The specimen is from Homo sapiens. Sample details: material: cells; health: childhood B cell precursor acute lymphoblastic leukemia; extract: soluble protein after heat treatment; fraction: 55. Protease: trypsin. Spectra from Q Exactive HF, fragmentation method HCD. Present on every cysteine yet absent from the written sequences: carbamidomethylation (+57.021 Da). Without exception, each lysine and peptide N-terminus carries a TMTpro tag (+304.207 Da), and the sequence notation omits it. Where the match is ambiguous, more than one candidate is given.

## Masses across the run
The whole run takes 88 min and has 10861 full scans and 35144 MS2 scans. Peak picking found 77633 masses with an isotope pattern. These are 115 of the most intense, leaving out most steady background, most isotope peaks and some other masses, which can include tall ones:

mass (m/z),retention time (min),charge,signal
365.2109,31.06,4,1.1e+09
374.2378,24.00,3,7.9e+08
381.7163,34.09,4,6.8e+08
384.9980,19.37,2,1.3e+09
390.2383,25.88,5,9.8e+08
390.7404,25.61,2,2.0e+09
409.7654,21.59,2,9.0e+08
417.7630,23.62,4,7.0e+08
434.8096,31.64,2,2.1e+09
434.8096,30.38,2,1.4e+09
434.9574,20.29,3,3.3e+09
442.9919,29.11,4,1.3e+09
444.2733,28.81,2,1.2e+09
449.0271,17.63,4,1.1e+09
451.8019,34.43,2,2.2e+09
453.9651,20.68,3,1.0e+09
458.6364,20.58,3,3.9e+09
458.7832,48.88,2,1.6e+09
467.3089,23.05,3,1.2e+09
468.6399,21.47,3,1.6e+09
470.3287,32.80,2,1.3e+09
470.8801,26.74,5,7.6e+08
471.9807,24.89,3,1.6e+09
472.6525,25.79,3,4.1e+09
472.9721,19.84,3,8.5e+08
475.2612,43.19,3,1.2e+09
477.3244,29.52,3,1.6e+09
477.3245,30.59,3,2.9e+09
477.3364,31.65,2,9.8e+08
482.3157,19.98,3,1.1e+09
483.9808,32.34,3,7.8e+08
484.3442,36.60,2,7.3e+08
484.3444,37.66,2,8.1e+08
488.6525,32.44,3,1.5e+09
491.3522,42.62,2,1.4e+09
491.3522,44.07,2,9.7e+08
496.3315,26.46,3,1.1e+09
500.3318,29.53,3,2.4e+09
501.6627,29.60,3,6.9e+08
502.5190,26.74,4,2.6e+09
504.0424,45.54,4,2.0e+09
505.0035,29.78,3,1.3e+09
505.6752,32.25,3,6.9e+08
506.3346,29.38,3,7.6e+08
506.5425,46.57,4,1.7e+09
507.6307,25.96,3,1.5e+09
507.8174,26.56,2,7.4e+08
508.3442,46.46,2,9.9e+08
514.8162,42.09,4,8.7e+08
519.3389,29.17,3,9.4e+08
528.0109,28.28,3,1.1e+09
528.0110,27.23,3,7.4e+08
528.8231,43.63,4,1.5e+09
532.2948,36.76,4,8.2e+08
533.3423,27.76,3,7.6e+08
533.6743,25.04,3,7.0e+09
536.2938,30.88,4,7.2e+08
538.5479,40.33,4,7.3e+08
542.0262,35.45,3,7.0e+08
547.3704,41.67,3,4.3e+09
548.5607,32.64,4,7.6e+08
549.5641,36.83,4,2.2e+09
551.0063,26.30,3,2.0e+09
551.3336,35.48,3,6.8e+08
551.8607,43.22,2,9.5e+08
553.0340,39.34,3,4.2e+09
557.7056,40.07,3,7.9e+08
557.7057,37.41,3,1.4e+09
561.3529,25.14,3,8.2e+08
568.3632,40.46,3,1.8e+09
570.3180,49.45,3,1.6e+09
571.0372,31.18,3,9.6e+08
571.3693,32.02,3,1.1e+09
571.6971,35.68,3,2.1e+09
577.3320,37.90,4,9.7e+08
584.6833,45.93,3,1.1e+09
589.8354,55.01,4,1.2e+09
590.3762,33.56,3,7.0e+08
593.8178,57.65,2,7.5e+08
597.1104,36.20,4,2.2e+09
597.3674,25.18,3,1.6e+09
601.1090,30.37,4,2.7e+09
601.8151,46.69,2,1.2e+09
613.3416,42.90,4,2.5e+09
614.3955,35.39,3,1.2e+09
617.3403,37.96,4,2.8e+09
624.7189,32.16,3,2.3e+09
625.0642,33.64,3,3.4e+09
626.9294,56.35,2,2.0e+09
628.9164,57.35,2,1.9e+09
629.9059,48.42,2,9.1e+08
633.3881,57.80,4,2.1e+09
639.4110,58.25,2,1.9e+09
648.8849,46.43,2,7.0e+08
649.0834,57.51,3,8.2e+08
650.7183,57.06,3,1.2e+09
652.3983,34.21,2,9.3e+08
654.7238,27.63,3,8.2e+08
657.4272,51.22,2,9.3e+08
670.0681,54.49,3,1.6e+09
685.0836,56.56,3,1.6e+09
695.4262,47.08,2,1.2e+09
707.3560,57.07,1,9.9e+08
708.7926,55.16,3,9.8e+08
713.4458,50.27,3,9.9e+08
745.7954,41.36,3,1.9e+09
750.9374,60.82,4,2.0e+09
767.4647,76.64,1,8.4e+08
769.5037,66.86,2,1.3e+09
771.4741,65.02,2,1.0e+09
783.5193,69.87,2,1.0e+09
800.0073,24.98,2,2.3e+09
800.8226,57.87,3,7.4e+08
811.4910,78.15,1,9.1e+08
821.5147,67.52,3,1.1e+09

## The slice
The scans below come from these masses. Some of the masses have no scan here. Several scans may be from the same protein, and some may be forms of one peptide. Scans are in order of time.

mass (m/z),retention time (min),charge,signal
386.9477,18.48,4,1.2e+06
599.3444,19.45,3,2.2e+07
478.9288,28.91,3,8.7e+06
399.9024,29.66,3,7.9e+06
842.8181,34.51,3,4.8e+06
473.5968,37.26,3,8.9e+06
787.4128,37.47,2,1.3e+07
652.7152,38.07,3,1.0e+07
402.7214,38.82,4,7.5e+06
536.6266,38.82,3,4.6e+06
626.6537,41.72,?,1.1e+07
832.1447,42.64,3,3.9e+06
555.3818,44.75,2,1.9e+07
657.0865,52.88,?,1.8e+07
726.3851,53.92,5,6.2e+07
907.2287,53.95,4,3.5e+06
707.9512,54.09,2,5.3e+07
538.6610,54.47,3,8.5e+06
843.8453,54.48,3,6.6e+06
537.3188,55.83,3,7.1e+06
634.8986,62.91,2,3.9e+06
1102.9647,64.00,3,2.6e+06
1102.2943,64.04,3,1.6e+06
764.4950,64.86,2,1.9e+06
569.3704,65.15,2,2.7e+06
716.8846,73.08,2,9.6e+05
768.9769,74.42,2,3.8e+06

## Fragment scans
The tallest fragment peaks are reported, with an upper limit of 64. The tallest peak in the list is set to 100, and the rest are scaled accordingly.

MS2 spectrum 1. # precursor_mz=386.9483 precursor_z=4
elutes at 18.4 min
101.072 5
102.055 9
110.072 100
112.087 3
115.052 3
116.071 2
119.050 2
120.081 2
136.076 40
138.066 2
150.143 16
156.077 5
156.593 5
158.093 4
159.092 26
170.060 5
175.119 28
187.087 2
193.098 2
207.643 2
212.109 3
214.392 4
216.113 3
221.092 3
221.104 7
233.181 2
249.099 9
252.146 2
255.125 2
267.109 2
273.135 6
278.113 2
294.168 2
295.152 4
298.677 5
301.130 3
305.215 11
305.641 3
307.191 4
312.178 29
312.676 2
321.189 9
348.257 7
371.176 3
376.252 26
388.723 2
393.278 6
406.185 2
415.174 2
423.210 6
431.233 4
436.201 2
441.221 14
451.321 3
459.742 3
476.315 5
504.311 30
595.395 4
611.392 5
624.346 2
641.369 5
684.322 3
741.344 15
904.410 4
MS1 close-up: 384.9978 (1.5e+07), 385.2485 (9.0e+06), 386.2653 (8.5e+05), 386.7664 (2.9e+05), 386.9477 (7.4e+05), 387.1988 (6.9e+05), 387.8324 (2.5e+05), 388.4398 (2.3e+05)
ID: AQHYGGWEHR 0.99
Marked peaks: y1 175.119 | y2 312.178 | y2 2+ 156.593 | y3 441.221 | y5 684.322 | y6 741.344 | y6 2+ 371.176 | y7 904.410 | b1 376.252 | b2 504.311 | b3 641.369 | b3 2+ 321.189 | b5 2+ 431.233 | b6 2+ 459.742 | y1-NH3 158.093 | y2-H2O 294.168 | y2-NH3 295.152 | y3-H2O 423.210 | y3-H2O 2+ 212.109 | y4-NH3 2+ 305.641 | b3-NH3 624.346 | b3-NH3 2+ 312.676 | a1 348.257 | a2 476.315 | internal-GG 115.052 | internal-YG-CO 193.098 | internal-YG 221.092 | internal-EH-H2O 249.099 | internal-EH 267.109 | internal-HY-CO 273.135 | internal-YGG 278.113 | internal-HY 301.130 | internal-HYGG 415.174 | imm Q 101.072 | imm E 102.055 | imm H 110.072 | imm R-NH3 112.087 | imm Y 136.076 | imm W 159.092 | cleaved tag 305.215

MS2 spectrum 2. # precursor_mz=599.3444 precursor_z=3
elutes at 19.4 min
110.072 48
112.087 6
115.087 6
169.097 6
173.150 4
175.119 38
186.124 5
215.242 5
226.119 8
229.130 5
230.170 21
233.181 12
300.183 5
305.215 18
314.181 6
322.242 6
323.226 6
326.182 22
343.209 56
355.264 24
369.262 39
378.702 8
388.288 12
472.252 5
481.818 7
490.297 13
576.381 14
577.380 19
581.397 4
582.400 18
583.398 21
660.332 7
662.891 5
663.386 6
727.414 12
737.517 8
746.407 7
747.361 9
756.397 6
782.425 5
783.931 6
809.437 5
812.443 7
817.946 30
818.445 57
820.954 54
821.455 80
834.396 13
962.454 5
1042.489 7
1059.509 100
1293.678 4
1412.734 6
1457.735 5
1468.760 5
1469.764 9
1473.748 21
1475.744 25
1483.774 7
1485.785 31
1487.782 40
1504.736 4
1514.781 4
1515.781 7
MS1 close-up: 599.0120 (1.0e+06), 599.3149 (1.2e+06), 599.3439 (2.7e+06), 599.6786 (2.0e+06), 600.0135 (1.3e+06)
ID: KPQSSSTEPAR 0.99
Marked peaks: y1 175.119 | y3 343.209 | y4 472.252 | y6 660.332 | y7 747.361 | y8 834.396 | y9 962.454 | y10 1059.509 | b1 737.517 | b1 2+ 369.262 | b3 2+ 481.818 | b7 2+ 662.891 | b8 2+ 727.414 | y2-NH3 229.130 | y3-NH3 326.182 | y10-NH3 1042.489 | imm R-NH3 112.087 | cleaved tag 305.215 | b7 2+ 13C 663.386

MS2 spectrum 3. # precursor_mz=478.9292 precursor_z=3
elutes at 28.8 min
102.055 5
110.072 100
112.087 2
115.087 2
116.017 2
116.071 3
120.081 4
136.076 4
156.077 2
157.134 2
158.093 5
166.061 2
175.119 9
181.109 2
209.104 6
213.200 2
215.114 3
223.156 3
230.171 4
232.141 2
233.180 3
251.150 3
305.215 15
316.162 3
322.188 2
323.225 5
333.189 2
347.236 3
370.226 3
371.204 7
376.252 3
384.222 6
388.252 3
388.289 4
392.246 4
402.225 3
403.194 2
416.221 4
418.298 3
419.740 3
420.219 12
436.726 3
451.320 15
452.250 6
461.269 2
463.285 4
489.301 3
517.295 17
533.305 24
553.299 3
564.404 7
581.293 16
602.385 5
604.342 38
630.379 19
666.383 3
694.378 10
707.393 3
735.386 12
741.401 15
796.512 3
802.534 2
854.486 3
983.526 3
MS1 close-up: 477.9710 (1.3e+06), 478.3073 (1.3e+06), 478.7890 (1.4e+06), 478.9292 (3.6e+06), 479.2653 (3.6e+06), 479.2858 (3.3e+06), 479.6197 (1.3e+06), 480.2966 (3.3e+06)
ID: M(+15.99)ELHALSTGR 0.99
Marked peaks: y1 175.119 | y2 232.141 | y3 333.189 | y4 420.219 | y5 533.305 | y6 604.342 | y7 741.401 | y7 2+ 371.204 | y8 854.486 | y9 983.526 | b1 452.250 | b2 581.293 | b3 694.378 | b4 2+ 416.221 | y1-NH3 158.093 | y2-NH3 215.114 | y3-NH3 316.162 | y4-NH3 403.194 | b2-CH4SO 517.295 | b3-CH4SO 630.379 | a2 553.299 | a3 666.383 | internal-HA-CO 181.109 | internal-HA 209.104 | internal-LH-CO 223.156 | internal-LH 251.150 | internal-LHA 322.188 | imm E 102.055 | imm H 110.072 | imm R-NH3 112.087 | cleaved tag 305.215

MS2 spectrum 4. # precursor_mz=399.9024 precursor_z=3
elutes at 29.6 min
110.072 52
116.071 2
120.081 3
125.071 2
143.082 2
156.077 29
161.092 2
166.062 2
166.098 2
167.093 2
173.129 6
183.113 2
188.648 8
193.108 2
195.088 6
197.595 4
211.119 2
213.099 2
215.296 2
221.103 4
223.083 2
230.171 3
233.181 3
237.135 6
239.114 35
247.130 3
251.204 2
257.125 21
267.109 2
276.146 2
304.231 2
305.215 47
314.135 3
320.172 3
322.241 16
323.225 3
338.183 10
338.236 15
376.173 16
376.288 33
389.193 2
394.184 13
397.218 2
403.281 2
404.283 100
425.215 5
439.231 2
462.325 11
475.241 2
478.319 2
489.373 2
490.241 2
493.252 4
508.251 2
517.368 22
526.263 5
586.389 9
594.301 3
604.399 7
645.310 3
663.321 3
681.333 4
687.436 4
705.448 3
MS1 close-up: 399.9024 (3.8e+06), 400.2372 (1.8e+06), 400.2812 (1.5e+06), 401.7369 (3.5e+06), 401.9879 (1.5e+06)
ID: VLSTVHTH 0.99
Marked peaks: y1 156.077 | y2 257.125 | y3 394.184 | y3 2+ 197.595 | y4 493.252 | y4 2+ 247.130 | y5 594.301 | y6 681.333 | b1 404.283 | b2 517.368 | b3 604.399 | b4 705.448 | y2-H2O 239.114 | y3-H2O 376.173 | y4-H2O 475.241 | y6-H2O 663.321 | b3-H2O 586.389 | b4-H2O 687.436 | a1 376.288 | a2 489.373 | internal-VH 237.135 | internal-TVH-H2O 320.172 | internal-TVH 338.183 | internal-STVH 425.215 | internal-TVHT 439.231 | imm H 110.072 | cleaved tag 305.215

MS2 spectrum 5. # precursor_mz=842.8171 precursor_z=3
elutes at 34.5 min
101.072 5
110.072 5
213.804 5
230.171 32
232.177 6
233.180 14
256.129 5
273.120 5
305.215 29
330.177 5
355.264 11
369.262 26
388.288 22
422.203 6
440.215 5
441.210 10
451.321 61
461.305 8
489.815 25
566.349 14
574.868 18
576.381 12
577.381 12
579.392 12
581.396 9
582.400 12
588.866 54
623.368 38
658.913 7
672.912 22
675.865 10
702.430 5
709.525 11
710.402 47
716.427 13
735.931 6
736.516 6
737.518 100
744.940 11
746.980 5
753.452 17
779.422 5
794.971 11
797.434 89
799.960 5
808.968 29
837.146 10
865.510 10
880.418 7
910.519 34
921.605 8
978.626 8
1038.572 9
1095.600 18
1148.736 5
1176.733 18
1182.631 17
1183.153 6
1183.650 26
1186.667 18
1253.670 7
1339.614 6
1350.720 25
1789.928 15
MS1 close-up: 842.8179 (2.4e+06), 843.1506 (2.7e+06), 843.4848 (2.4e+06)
ID: KPSGPTPASGQLSSGDK 0.99
Marked peaks: y1 451.321 | y2 566.349 | y3 623.368 | y4 710.402 | y5 797.434 | y6 910.519 | y7 1038.572 | y8 1095.600 | y9 1182.631 | y10 1253.670 | y11 1350.720 | y11 2+ 675.865 | y16 1789.928 | b1 737.518 | b1 2+ 369.262 | b3 921.605 | b3 2+ 461.305 | b4 978.626 | b4 2+ 489.815 | b6 1176.733 | b6 2+ 588.866 | b8 2+ 672.912 | b9 2+ 716.427 | b10 2+ 744.940 | b11 2+ 808.968 | b12 2+ 865.510 | y5-H2O 779.422 | b10-H2O 2+ 735.931 | b11-H2O 2+ 799.960 | a1 709.525 | a6 1148.736 | precursor-NH3 3+ 837.146 | internal-GPT 256.129 | internal-SGQ 273.120 | internal-PSGPT 440.215 | internal-PASGQ 441.210 | imm Q 101.072 | cleaved tag 305.215

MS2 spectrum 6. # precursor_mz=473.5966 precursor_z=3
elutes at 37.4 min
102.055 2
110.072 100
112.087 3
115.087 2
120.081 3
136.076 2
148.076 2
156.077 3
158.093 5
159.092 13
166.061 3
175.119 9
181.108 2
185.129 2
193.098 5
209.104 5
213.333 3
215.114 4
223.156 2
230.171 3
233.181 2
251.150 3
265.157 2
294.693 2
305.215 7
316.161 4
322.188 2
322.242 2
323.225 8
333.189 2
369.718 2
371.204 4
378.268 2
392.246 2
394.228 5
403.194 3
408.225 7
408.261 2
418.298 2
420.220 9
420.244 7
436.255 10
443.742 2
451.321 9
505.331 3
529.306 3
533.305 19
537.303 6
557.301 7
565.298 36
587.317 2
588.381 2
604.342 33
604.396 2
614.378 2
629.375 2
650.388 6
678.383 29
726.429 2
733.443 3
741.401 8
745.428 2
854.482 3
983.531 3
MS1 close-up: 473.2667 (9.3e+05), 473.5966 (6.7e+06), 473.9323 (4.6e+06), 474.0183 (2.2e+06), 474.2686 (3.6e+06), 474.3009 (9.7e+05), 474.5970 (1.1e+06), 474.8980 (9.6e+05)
Against scan 3, the neutral mass is about 16.00 Da lighter. Recurring here: that scan's y3, y4, y5, y6, y7, y7 2+, y8 and y9. Moved by the same mass, divided by the ion's charge: that scan's b1 to 436.255, b2 to 565.298, b3 to 678.383, b4 2+ to 408.225.
ID: MELHALSTGR 0.99
Marked peaks: y1 175.119 | y3 333.189 | y4 420.220 | y5 533.305 | y6 604.342 | y7 741.401 | y7 2+ 371.204 | y8 854.482 | y9 983.531 | b1 436.255 | b2 565.298 | b3 678.383 | b4 2+ 408.225 | b5 2+ 443.742 | y1-NH3 158.093 | y2-NH3 215.114 | y3-NH3 316.161 | y4-NH3 403.194 | y6-NH3 587.317 | a1 408.261 | a2 537.303 | a3 650.388 | internal-HA-CO 181.108 | internal-AL 185.129 | internal-HA 209.104 | internal-LH-CO 223.156 | internal-LH 251.150 | internal-LHA 322.188 | imm E 102.055 | imm H 110.072 | imm R-NH3 112.087 | cleaved tag 305.215

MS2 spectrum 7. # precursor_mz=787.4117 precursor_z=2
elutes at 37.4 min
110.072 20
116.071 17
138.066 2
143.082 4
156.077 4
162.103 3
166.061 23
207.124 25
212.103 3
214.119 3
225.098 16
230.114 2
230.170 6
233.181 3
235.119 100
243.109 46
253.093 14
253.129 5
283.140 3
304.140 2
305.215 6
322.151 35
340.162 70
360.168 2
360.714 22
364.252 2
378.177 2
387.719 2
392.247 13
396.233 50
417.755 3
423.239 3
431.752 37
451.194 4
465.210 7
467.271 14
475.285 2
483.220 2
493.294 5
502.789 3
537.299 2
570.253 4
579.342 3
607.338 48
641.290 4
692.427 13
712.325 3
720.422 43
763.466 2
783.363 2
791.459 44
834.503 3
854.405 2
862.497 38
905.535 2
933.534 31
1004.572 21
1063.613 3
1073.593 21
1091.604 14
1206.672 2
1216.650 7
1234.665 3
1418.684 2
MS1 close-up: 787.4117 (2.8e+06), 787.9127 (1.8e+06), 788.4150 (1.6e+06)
ID: STNIAAAASE(+14.02)PHS 0.90
Marked peaks: y2 243.109 | y3 340.162 | y4 483.220 | y5 570.253 | y6 641.290 | y7 712.325 | y8 783.363 | y9 854.405 | b1 392.247 | b2 493.294 | b3 607.338 | b4 720.422 | b5 791.459 | b6 862.497 | b7 933.534 | b8 1004.572 | b9 1091.604 | b10 1234.665 | y2-H2O 225.098 | y3-H2O 322.151 | y4-H2O 465.210 | b2-H2O 475.285 | b9-H2O 1073.593 | b10-H2O 1216.650 | a1 364.252 | a3 579.342 | a4 692.427 | a5 763.466 | a6 834.503 | a7 905.535 | a9 1063.613 | a10 1206.672 | internal-AA 143.082 | internal-PH-CO 207.124 | internal-AAS-H2O 212.103 | internal-AAA 214.119 | internal-AAS 230.114 | internal-PH 235.119 | internal-E(+14.02)PH-H2O 360.168 | internal-E(+14.02)PH 378.177 | imm H 110.072 | cleaved tag 305.215

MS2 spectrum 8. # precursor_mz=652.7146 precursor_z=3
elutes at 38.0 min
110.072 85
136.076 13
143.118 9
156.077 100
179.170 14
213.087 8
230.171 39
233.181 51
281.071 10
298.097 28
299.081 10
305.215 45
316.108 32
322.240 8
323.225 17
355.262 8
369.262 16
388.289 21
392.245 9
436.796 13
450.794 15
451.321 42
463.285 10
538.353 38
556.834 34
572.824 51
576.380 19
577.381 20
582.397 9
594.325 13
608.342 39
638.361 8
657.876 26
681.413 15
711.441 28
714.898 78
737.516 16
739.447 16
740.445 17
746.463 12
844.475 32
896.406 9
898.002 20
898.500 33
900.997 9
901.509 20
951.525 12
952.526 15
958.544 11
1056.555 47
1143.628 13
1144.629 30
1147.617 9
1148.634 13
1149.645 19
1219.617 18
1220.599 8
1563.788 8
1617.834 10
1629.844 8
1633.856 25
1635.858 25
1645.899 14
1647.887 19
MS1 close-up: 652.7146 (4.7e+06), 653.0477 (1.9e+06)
ID: KYPDYE(+14.02)SK 0.90
Marked peaks: y1 451.321 | y2 538.353 | y3 681.413 | y4 844.475 | y6 1056.555 | y7 1219.617 | b1 737.516 | b1 2+ 369.262 | b2 2+ 450.794 | b4 2+ 556.834 | b5 2+ 638.361 | imm Y 136.076 | cleaved tag 305.215

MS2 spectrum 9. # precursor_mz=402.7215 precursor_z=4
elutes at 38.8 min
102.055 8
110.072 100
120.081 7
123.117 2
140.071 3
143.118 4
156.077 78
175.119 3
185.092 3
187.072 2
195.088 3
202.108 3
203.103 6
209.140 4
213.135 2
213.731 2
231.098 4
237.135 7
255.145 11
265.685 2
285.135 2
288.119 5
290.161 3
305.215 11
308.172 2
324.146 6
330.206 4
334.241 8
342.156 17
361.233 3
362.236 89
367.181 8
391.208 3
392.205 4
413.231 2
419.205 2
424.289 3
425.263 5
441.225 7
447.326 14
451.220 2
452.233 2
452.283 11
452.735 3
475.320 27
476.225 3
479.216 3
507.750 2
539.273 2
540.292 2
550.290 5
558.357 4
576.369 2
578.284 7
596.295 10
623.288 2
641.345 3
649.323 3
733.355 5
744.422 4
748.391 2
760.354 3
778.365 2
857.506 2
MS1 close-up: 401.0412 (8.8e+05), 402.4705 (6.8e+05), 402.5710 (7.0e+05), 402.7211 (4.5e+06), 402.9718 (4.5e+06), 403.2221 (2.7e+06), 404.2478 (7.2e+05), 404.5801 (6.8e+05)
ID: GLTEGLHGFHVH 0.99
Marked peaks: y1 156.077 | y2 255.145 | y3 392.205 | y4 539.273 | y5 596.295 | y6 733.355 | y6 2+ 367.181 | y8 2+ 452.233 | b1 362.236 | b2 475.320 | b3 576.369 | y2-H2O 237.135 | y9-H2O 2+ 507.750 | b3-H2O 558.357 | b5-H2O 744.422 | b6-H2O 857.506 | a1 334.241 | a2 447.326 | internal-EG 187.072 | internal-HG 195.088 | internal-TE-CO 203.103 | internal-TE 231.098 | internal-FH 285.135 | internal-TEG 288.119 | internal-GLH 308.172 | internal-HGF 342.156 | internal-GFHV 441.225 | internal-HGFH 479.216 | imm E 102.055 | imm H 110.072 | imm F 120.081 | cleaved tag 305.215 | y8 2+ 13C 452.735

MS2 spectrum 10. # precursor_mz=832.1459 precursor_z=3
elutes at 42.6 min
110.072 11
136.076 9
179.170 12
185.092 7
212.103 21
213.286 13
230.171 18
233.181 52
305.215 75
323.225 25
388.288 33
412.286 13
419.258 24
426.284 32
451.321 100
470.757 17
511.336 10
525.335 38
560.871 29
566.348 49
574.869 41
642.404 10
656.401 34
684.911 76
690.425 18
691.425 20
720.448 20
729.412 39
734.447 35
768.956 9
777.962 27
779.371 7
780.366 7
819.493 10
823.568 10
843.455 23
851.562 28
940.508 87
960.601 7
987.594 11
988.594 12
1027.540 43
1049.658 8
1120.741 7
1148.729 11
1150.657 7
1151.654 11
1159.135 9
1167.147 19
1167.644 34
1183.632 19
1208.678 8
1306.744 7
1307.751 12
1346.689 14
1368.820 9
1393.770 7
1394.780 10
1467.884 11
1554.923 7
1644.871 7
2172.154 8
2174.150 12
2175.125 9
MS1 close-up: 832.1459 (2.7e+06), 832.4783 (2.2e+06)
ID: NKPTVYGVSPNYDK 0.99
Marked peaks: y1 451.321 | y2 566.348 | y3 729.412 | y4 843.455 | y5 940.508 | y5 2+ 470.757 | y6 1027.540 | y8 1183.632 | y9 1346.689 | b1 419.258 | b2 851.562 | b2 2+ 426.284 | b4 1049.658 | b4 2+ 525.335 | b5 1148.729 | b5 2+ 574.869 | b6 2+ 656.401 | b7 1368.820 | b7 2+ 684.911 | b8 1467.884 | b8 2+ 734.447 | b9 1554.923 | b9 2+ 777.962 | b9-H2O 2+ 768.956 | a2 823.568 | a5 1120.741 | internal-SP 185.092 | internal-PN 212.103 | imm Y 136.076 | cleaved tag 305.215

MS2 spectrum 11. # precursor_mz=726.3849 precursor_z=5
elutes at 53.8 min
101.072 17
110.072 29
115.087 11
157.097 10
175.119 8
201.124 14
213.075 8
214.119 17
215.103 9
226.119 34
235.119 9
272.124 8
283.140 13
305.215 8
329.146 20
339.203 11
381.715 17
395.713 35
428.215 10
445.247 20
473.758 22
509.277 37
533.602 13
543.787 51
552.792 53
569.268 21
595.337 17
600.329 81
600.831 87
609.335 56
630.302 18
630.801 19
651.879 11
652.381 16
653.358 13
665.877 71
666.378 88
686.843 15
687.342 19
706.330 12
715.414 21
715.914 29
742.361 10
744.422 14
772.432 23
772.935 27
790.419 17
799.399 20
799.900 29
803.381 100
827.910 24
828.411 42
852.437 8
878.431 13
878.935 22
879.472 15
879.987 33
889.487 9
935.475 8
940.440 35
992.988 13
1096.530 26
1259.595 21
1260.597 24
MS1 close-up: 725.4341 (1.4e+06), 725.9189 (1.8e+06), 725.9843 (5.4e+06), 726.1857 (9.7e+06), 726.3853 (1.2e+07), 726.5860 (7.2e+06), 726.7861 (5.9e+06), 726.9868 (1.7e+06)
ID: YQGHVGASLIVGGVDLTGPQLYGVHPHGSYSR selected as M+2 0.98
Marked peaks: y1 175.119 | y5 569.268 | y6 706.330 | y7 803.381 | y8 940.440 | y10 1096.530 | y11 1259.595 | y11 2+ 630.302 | y12 2+ 686.843 | y14 2+ 799.399 | y15 2+ 827.910 | y16 2+ 878.431 | b3 653.358 | b4 790.419 | b4 2+ 395.713 | b5 889.487 | b5 2+ 445.247 | b6 2+ 473.758 | b7 2+ 509.277 | b8 2+ 552.792 | b9 2+ 609.335 | b10 2+ 665.877 | b11 2+ 715.414 | b13 2+ 772.432 | y13-NH3 2+ 742.361 | b8-H2O 2+ 543.787 | b9-H2O 2+ 600.329 | internal-VG 157.097 | internal-SL 201.124 | internal-VGG 214.119 | internal-VD 215.103 | internal-PQ 226.119 | internal-HP 235.119 | internal-GVD 272.124 | internal-GPQ 283.140 | internal-GGVD 329.146 | internal-PQL 339.203 | imm Q 101.072 | imm H 110.072 | cleaved tag 305.215 | b9-H2O 2+ 13C 600.831 | y11 2+ 13C 630.801 | b10 2+ 13C 666.378 | y12 2+ 13C 687.342 | b11 2+ 13C 715.914 | b13 2+ 13C 772.935 | y14 2+ 13C 799.900 | y15 2+ 13C 828.411 | y16 2+ 13C 878.935 | y11 13C 1260.597

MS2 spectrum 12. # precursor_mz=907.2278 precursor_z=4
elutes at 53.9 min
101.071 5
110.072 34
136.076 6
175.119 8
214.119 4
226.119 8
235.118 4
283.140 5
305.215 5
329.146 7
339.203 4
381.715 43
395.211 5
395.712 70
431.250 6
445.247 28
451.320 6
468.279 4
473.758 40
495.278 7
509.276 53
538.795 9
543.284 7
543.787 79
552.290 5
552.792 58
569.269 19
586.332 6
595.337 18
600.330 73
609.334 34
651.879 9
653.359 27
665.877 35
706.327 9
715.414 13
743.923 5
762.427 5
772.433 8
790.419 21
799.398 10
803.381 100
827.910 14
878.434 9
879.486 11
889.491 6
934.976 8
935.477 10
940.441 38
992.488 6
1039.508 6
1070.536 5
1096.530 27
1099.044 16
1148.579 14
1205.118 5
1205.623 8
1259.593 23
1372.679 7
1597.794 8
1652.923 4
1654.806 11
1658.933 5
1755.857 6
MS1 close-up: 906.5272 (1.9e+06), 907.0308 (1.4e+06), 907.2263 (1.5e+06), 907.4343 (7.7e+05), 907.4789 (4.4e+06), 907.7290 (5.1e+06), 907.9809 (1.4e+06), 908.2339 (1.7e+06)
ID: YQGHVGASLIVGGVDLTGPQLYGVHPHGSYSR 0.99
Marked peaks: y1 175.119 | y5 569.269 | y6 706.327 | y7 803.381 | y8 940.441 | y9 1039.508 | y10 1096.530 | y11 1259.593 | y12 1372.679 | y14 1597.794 | y14 2+ 799.398 | y15 1654.806 | y15 2+ 827.910 | y16 1755.857 | y16 2+ 878.434 | y17 2+ 934.976 | y18 2+ 992.488 | y20 2+ 1070.536 | y21 2+ 1099.044 | y22 2+ 1148.579 | y23 2+ 1205.118 | b1 468.279 | b3 653.359 | b4 790.419 | b4 2+ 395.712 | b5 889.491 | b5 2+ 445.247 | b6 2+ 473.758 | b7 2+ 509.276 | b8 2+ 552.792 | b9 2+ 609.334 | b10 2+ 665.877 | b11 2+ 715.414 | b12 2+ 743.923 | b13 2+ 772.433 | b15 2+ 879.486 | b8-H2O 2+ 543.787 | b9-H2O 2+ 600.330 | a4 762.427 | internal-VGG 214.119 | internal-PQ 226.119 | internal-HP 235.118 | internal-GPQ 283.140 | internal-GGVD 329.146 | internal-PQL 339.203 | imm Q 101.071 | imm H 110.072 | imm Y 136.076 | cleaved tag 305.215 | y17 2+ 13C 935.477 | y23 2+ 13C 1205.623

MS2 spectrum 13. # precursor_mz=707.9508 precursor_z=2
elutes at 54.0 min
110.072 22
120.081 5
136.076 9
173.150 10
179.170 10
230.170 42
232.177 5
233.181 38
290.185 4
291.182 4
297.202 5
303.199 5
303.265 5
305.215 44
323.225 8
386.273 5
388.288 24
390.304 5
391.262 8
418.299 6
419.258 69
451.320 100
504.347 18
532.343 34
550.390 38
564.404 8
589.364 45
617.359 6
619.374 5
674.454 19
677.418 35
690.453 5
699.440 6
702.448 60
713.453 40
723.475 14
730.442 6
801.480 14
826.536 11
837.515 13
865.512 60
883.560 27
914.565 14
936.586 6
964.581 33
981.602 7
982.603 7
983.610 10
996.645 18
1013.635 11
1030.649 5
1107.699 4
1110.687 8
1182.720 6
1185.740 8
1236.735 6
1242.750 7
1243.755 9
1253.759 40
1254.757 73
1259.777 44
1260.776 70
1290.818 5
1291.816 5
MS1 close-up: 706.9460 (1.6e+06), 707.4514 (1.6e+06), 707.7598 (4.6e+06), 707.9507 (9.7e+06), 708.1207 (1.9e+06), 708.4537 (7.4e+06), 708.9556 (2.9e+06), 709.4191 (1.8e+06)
ID: NLGLYVK 0.99
Marked peaks: y1 451.320 | y2 550.390 | y3 713.453 | y4 826.536 | y5 883.560 | y6 996.645 | b1 419.258 | b2 532.343 | b3 589.364 | b4 702.448 | b5 865.512 | b6 964.581 | a1 391.262 | a2 504.347 | a4 674.454 | a5 837.515 | a6 936.586 | precursor-NH3 2+ 699.440 | imm Y 136.076 | cleaved tag 305.215

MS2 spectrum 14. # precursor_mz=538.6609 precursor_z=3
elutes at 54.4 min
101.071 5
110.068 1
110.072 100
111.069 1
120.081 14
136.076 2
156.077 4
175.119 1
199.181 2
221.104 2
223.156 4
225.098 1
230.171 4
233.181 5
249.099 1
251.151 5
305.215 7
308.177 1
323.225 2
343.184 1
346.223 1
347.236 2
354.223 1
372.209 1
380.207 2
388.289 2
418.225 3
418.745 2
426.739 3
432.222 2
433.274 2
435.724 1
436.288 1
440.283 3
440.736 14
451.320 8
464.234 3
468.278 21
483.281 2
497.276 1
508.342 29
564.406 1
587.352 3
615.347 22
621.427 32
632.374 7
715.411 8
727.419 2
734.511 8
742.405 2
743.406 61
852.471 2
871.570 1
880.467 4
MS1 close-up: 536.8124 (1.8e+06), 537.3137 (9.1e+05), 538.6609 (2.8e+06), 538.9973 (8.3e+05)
ID: YFQHLLGK 0.99
Marked peaks: y1 451.320 | y2 508.342 | y3 621.427 | y4 734.511 | y5 871.570 | y5 2+ 436.288 | b1 468.278 | b2 615.347 | b3 743.406 | b4 880.467 | b4 2+ 440.736 | b5 2+ 497.276 | b4-NH3 2+ 432.222 | a1 440.283 | a2 587.352 | a3 715.411 | a4 852.471 | internal-HL-CO 223.156 | internal-HL 251.151 | imm Q 101.071 | imm H 110.072 | imm F 120.081 | imm Y 136.076 | cleaved tag 305.215

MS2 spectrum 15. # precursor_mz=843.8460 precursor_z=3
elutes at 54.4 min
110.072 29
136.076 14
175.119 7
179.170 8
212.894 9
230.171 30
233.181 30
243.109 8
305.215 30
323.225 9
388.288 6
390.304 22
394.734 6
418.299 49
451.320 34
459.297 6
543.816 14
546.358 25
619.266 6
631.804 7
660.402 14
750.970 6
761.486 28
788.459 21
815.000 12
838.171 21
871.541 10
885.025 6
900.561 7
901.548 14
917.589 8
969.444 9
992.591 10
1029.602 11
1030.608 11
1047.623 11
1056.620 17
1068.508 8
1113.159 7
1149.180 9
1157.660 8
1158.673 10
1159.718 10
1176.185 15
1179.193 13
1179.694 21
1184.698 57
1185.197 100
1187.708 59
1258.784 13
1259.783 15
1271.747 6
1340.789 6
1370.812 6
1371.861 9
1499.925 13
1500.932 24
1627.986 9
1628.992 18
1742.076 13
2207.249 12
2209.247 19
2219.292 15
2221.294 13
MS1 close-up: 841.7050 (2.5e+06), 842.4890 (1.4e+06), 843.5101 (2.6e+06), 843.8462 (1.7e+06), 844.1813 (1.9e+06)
ID: LQNQLQ(+0.98)GAIVIERPNVK 0.75; something else 0.25
Marked peaks: y1 451.320 | y4 761.486 | y5 917.589 | y5 2+ 459.297 | y7 1159.718 | y8 1258.784 | y9 1371.861 | y11 1499.925 | y12 1628.992 | y12 2+ 815.000 | y13 1742.076 | y13 2+ 871.541 | y15 2+ 992.591 | y16 2+ 1056.620 | b1 418.299 | b2 546.358 | b3 660.402 | b4 788.459 | b5 901.548 | b9 1271.747 | b10 1370.812 | b13 2+ 885.025 | y5-NH3 900.561 | y6-NH3 1029.602 | y16-H2O 2+ 1047.623 | a1 390.304 | precursor-NH3 3+ 838.171 | cleaved tag 305.215 | y6-NH3 13C 1030.608 | y8 13C 1259.783 | y11 13C 1500.932

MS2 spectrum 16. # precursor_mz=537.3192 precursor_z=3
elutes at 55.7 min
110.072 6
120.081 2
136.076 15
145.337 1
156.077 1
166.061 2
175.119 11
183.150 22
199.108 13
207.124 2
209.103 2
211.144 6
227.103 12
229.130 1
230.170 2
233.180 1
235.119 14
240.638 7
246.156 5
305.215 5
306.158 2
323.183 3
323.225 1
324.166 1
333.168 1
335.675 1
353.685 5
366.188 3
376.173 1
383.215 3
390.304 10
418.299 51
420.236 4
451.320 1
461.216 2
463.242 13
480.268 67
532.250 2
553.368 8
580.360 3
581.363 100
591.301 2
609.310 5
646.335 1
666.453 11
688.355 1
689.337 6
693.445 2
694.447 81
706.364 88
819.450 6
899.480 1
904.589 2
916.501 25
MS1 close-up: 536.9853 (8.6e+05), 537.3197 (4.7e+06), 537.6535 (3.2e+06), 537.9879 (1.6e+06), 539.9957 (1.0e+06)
ID: IYIPLPEPHAR 0.99
Marked peaks: y1 175.119 | y2 246.156 | y3 383.215 | y4 480.268 | y4 2+ 240.638 | y5 609.310 | y6 706.364 | y6 2+ 353.685 | y7 819.450 | y8 916.501 | b1 418.299 | b2 581.363 | b3 694.447 | b5 904.589 | y2-NH3 229.130 | y3-NH3 366.188 | y4-NH3 463.242 | y5-H2O 591.301 | y6-H2O 688.355 | y6-NH3 689.337 | y8-NH3 899.480 | a1 390.304 | a2 553.368 | a3 666.453 | internal-IP-CO 183.150 | internal-PE-CO 199.108 | internal-PH-CO 207.124 | internal-HA 209.103 | internal-IP 211.144 | internal-PE 227.103 | internal-PH 235.119 | internal-PHA 306.158 | internal-PEPH 461.216 | internal-PEPHA 532.250 | imm H 110.072 | imm Y 136.076 | cleaved tag 305.215

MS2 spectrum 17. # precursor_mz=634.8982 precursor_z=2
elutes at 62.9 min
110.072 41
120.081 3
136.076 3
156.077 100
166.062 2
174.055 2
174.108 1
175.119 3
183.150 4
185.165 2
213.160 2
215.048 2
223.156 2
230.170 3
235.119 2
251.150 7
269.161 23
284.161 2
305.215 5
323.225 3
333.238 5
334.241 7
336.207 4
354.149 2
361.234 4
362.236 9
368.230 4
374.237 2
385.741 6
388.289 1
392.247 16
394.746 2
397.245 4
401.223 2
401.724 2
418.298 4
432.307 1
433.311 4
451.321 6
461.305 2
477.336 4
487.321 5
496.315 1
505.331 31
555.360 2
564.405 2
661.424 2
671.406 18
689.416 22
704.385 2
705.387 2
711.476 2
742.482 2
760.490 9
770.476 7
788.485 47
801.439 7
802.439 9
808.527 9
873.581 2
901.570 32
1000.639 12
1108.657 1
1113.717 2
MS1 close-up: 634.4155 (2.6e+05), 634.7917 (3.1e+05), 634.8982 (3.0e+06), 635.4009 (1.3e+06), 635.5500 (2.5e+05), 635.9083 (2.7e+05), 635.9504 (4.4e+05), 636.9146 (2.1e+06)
ID: SLPSVLVIH 0.99
Marked peaks: y1 156.077 | y2 269.161 | y3 368.230 | b1 392.247 | b2 505.331 | b4 689.416 | b5 788.485 | b6 901.570 | b7 1000.639 | b8 1113.717 | y2-H2O 251.150 | b2-H2O 487.321 | b4-H2O 671.406 | b5-H2O 770.476 | a2 477.336 | a4 661.424 | a5 760.490 | a6 873.581 | internal-VL-CO 185.165 | internal-VL 213.160 | internal-PSV 284.161 | internal-LPSV 397.245 | internal-PSVLV 496.315 | imm H 110.072 | cleaved tag 305.215

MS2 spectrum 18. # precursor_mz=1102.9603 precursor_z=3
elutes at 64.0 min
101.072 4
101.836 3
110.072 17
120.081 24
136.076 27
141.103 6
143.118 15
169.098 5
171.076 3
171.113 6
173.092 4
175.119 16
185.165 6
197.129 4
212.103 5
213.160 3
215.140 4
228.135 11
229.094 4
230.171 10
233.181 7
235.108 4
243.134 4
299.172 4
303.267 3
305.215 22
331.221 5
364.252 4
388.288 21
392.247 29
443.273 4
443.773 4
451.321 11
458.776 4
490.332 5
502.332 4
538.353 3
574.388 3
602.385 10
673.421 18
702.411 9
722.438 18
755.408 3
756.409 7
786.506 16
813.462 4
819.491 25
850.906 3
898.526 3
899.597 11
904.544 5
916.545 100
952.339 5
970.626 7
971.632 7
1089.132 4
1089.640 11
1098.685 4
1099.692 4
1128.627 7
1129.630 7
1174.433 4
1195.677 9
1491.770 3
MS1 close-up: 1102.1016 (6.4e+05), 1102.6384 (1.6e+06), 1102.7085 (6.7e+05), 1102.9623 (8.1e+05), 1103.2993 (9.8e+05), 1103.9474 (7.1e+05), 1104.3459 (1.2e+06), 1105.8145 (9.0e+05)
ID: SPLALLAQTCSQ(+0.98)IGKPDPPPSSK selected as M+1 0.75; SPLALLAQTCSQIGKPDPPPSSK selected as M+2 0.10; something else 0.15
Marked peaks (top candidate): y1 451.321 | y2 538.353 | y4 722.438 | y5 819.491 | y6 916.545 | y6 2+ 458.776 | y8 1128.627 | b1 392.247 | b3 602.385 | b4 673.421 | b5 786.506 | b6 899.597 | b7 970.626 | b8 1098.685 | b17 2+ 1195.677 | y6-H2O 898.526 | a1 364.252 | a3 574.388 | internal-IG-CO 143.118 | internal-IG 171.113 | internal-Q(+0.98)I-CO 215.140 | internal-Q(+0.98)I 243.134 | internal-GK 490.332 | internal-GKPD 702.411 | imm Q 101.072 | cleaved tag 305.215 | b7 13C 971.632 | b8 13C 1099.692 | y8 13C 1129.630

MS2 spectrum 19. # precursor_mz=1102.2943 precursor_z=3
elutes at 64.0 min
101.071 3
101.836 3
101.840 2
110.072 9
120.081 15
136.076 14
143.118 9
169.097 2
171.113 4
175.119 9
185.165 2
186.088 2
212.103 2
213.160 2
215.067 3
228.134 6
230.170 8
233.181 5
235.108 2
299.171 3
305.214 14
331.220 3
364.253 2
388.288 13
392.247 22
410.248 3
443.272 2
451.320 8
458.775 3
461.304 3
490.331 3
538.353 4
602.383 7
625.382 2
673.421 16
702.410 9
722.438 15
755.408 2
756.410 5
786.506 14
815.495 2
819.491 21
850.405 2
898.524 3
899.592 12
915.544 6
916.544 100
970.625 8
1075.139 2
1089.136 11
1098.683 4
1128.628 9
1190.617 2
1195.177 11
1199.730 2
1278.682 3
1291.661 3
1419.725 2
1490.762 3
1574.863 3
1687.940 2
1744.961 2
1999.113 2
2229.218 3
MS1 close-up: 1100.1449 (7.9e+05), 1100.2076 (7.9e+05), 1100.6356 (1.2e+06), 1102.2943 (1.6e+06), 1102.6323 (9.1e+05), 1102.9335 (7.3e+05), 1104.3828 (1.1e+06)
ID: SPLALLAQTCSQIGKPDPPPSSK 0.99
Marked peaks: y1 451.320 | y2 538.353 | y3 625.382 | y4 722.438 | y5 819.491 | y5 2+ 410.248 | y6 916.544 | y6 2+ 458.775 | y8 1128.628 | b1 392.247 | b3 602.383 | b4 673.421 | b5 786.506 | b6 899.592 | b7 970.625 | b8 1098.683 | b9 1199.730 | b12 1574.863 | b13 1687.940 | b14 1744.961 | b15 2+ 1089.136 | b17 2+ 1195.177 | a1 364.253 | a2 461.304 | internal-IG-CO 143.118 | internal-IG 171.113 | internal-QIG 299.171 | internal-GK 490.331 | internal-GKPD 702.410 | imm Q 101.071 | cleaved tag 305.214

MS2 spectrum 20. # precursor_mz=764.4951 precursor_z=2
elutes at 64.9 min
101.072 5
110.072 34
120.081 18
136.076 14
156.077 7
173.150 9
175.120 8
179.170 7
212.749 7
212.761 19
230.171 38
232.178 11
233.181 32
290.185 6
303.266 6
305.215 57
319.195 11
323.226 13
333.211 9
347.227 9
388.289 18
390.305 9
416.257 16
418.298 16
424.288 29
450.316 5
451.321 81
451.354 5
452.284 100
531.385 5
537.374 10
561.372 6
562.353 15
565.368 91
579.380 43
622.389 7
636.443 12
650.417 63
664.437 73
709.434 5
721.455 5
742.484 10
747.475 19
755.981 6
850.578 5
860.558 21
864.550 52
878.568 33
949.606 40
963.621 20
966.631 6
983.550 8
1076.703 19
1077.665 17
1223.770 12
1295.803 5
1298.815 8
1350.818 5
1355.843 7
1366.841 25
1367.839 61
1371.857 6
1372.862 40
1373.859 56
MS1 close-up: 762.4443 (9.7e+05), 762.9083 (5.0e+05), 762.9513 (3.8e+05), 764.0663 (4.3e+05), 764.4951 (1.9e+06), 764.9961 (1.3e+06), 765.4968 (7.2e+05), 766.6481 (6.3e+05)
ID: FLVTLAQK 0.99
Marked peaks: y1 451.321 | y2 579.380 | y3 650.417 | y5 864.550 | y6 963.621 | y7 1076.703 | b1 452.284 | b2 565.368 | b3 664.437 | b5 878.568 | b6 949.606 | b7 1077.665 | y2-H2O 561.372 | y2-NH3 562.353 | b4-H2O 747.475 | b5-H2O 860.558 | a1 424.288 | a2 537.374 | a3 636.443 | a5 850.578 | precursor-NH3 2+ 755.981 | imm Q 101.072 | imm F 120.081 | cleaved tag 305.215

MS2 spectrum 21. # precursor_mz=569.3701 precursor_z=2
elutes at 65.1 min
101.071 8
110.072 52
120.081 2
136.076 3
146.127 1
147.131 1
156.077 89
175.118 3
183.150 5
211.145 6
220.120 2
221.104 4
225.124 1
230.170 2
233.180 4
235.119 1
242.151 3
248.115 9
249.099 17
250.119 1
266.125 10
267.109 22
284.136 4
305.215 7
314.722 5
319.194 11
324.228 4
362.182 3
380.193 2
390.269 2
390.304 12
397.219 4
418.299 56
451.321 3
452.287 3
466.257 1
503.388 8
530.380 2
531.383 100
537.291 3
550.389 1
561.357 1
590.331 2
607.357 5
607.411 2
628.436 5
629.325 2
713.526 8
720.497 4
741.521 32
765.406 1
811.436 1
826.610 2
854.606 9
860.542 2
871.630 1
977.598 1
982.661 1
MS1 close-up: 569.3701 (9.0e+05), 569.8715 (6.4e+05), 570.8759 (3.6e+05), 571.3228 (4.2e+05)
ID: LIPILQH 0.95
Marked peaks: y1 156.077 | y2 284.136 | y3 397.219 | y5 607.357 | b1 418.299 | b2 531.383 | b3 628.436 | b4 741.521 | b5 854.606 | b6 982.661 | y2-H2O 266.125 | y2-NH3 267.109 | y3-NH3 380.193 | y5-NH3 590.331 | a1 390.304 | a2 503.388 | a4 713.526 | a5 826.610 | internal-IP-CO 183.150 | internal-IP 211.145 | internal-LQ 242.151 | internal-IPI 324.228 | internal-PILQ 452.287 | imm Q 101.071 | imm H 110.072 | cleaved tag 305.215

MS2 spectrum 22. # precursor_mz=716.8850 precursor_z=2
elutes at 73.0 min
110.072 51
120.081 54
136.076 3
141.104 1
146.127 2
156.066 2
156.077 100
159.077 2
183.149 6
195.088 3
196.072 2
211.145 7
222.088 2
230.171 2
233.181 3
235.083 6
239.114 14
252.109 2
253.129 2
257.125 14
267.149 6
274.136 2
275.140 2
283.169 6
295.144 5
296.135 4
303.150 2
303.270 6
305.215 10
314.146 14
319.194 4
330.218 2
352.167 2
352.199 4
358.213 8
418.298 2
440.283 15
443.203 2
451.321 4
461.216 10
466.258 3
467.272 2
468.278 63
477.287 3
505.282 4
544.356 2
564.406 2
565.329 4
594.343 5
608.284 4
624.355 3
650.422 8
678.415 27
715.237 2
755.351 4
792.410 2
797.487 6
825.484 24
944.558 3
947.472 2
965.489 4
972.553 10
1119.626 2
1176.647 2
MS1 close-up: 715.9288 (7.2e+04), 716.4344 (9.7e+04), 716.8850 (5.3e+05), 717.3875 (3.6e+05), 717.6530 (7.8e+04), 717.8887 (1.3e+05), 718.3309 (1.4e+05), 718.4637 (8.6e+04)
ID: YPIFFFGTH 0.99
Marked peaks: y1 156.077 | y2 257.125 | y3 314.146 | y4 461.216 | y5 608.284 | y6 755.351 | y8 965.489 | b1 468.278 | b2 565.329 | b3 678.415 | b4 825.484 | b5 972.553 | b6 1119.626 | b7 1176.647 | y2-H2O 239.114 | y3-H2O 296.135 | y4-H2O 443.203 | y8-H2O 947.472 | a1 440.283 | a3 650.422 | a4 797.487 | a5 944.558 | internal-GT 159.077 | internal-PI-CO 183.149 | internal-PI 211.145 | internal-FF-CO 267.149 | internal-FF 295.144 | internal-FFG 352.167 | internal-PIF 358.213 | internal-PIFF 505.282 | imm H 110.072 | imm F 120.081 | imm Y 136.076 | cleaved tag 305.215

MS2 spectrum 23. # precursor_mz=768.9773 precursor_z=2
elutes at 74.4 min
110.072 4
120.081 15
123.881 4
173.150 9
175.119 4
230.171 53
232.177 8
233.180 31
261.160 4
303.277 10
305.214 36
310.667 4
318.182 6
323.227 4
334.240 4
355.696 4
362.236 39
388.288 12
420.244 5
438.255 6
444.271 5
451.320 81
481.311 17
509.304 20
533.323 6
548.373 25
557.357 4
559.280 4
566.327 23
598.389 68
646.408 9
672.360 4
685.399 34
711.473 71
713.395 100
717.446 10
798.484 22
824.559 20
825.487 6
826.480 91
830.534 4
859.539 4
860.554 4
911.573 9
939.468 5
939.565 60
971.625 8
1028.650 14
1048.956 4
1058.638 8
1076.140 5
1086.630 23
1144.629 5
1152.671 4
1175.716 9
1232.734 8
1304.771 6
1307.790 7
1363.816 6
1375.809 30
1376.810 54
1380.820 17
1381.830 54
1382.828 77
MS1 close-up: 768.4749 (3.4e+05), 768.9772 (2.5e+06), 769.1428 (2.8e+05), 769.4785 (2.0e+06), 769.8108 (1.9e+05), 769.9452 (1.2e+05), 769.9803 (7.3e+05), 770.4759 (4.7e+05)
ID: GFGFILFK 0.99
Marked peaks: y1 451.320 | y2 598.389 | y3 711.473 | y4 824.559 | y5 971.625 | y6 1028.650 | y7 1175.716 | b1 362.236 | b2 509.304 | b3 566.327 | b4 713.395 | b5 826.480 | b6 939.565 | b7 1086.630 | a1 334.240 | a2 481.311 | a4 685.399 | a5 798.484 | a6 911.573 | a7 1058.638 | internal-FI 261.160 | internal-GFI 318.182 | imm F 120.081 | cleaved tag 305.214

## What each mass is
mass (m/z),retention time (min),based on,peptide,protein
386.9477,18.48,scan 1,AQHYGGWEHR,GANAB
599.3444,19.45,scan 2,KPQSSSTEPAR,HDGFL2
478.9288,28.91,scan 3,M(+15.99)ELHALSTGR,PSMB10
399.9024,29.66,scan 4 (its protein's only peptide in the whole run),VLSTVHTH,AIMP2 (rests on one peptide)
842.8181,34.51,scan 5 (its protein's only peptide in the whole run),KPSGPTPASGQLSSGDK,NUP214 (rests on one peptide)
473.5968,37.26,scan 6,MELHALSTGR,PSMB10
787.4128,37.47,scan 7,STNIAAAASE(+14.02)PHS,HDDC2
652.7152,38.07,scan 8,KYPDYE(+14.02)SK,HYOU1
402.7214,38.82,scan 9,GLTEGLHGFHVH,SOD1
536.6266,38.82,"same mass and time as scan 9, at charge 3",GLTEGLHGFHVH,SOD1
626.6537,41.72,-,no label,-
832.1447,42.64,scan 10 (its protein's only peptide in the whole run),NKPTVYGVSPNYDK,ABL1 (rests on one peptide)
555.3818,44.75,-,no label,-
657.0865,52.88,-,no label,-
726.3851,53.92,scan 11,YQGHVGASLIVGGVDLTGPQLYGVHPHGSYSR selected as M+2,PSMB10
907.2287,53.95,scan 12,YQGHVGASLIVGGVDLTGPQLYGVHPHGSYSR,PSMB10
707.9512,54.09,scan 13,NLGLYVK,GANAB
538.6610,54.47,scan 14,YFQHLLGK,HYOU1
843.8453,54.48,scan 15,LQNQLQ(+0.98)GAIVIERPNVK (uncertain),"VPS4B, if the peptide is right"
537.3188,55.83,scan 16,IYIPLPEPHAR,VPS4B
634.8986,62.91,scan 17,SLPSVLVIH,USP24
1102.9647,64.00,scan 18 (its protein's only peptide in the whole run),SPLALLAQTCSQ(+0.98)IGKPDPPPSSK selected as M+1 (uncertain),ZNF703 (rests on one peptide)
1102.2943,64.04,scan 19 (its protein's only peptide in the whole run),SPLALLAQTCSQIGKPDPPPSSK,ZNF703 (rests on one peptide)
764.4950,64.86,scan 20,FLVTLAQK,USP24
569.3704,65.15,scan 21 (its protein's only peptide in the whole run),LIPILQH,INTS7 (or a close relative) (rests on one peptide)
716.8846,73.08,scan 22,YPIFFFGTH,HDGFL2 (or a close relative)
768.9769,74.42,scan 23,GFGFILFK,HNRNPAB

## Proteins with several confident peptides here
- Scans 1 and 13: 2 peptides of Neutral alpha-glucosidase AB (GANAB, Q14697). These scans cover residues 485-491 and 560-569 of its 944 residues.
- Scans 2 and 22: 2 peptides of Hepatoma-derived growth factor-related protein 2 (HDGFL2, Q7Z4V5). These scans cover residues 40-48 and 415-425 of its 671 residues. 1 of the peptides could also come from a close relative.
- Scans 3, 6, 11 and 12: 2 peptides of Proteasome subunit beta type-10 (PSMB10, P40306). These scans cover residues 102-111 and 129-160 of its 273 residues.
- Scans 8 and 14: 2 peptides of Hypoxia up-regulated protein 1 (HYOU1, Q9Y4L1). These scans cover residues 99-106 and 530-537 of its 999 residues.
- Scans 17 and 20: 2 peptides of Ubiquitin carboxyl-terminal hydrolase 24 (USP24, Q9UPU5). These scans cover residues 1876-1884 and 2502-2509 of its 2620 residues.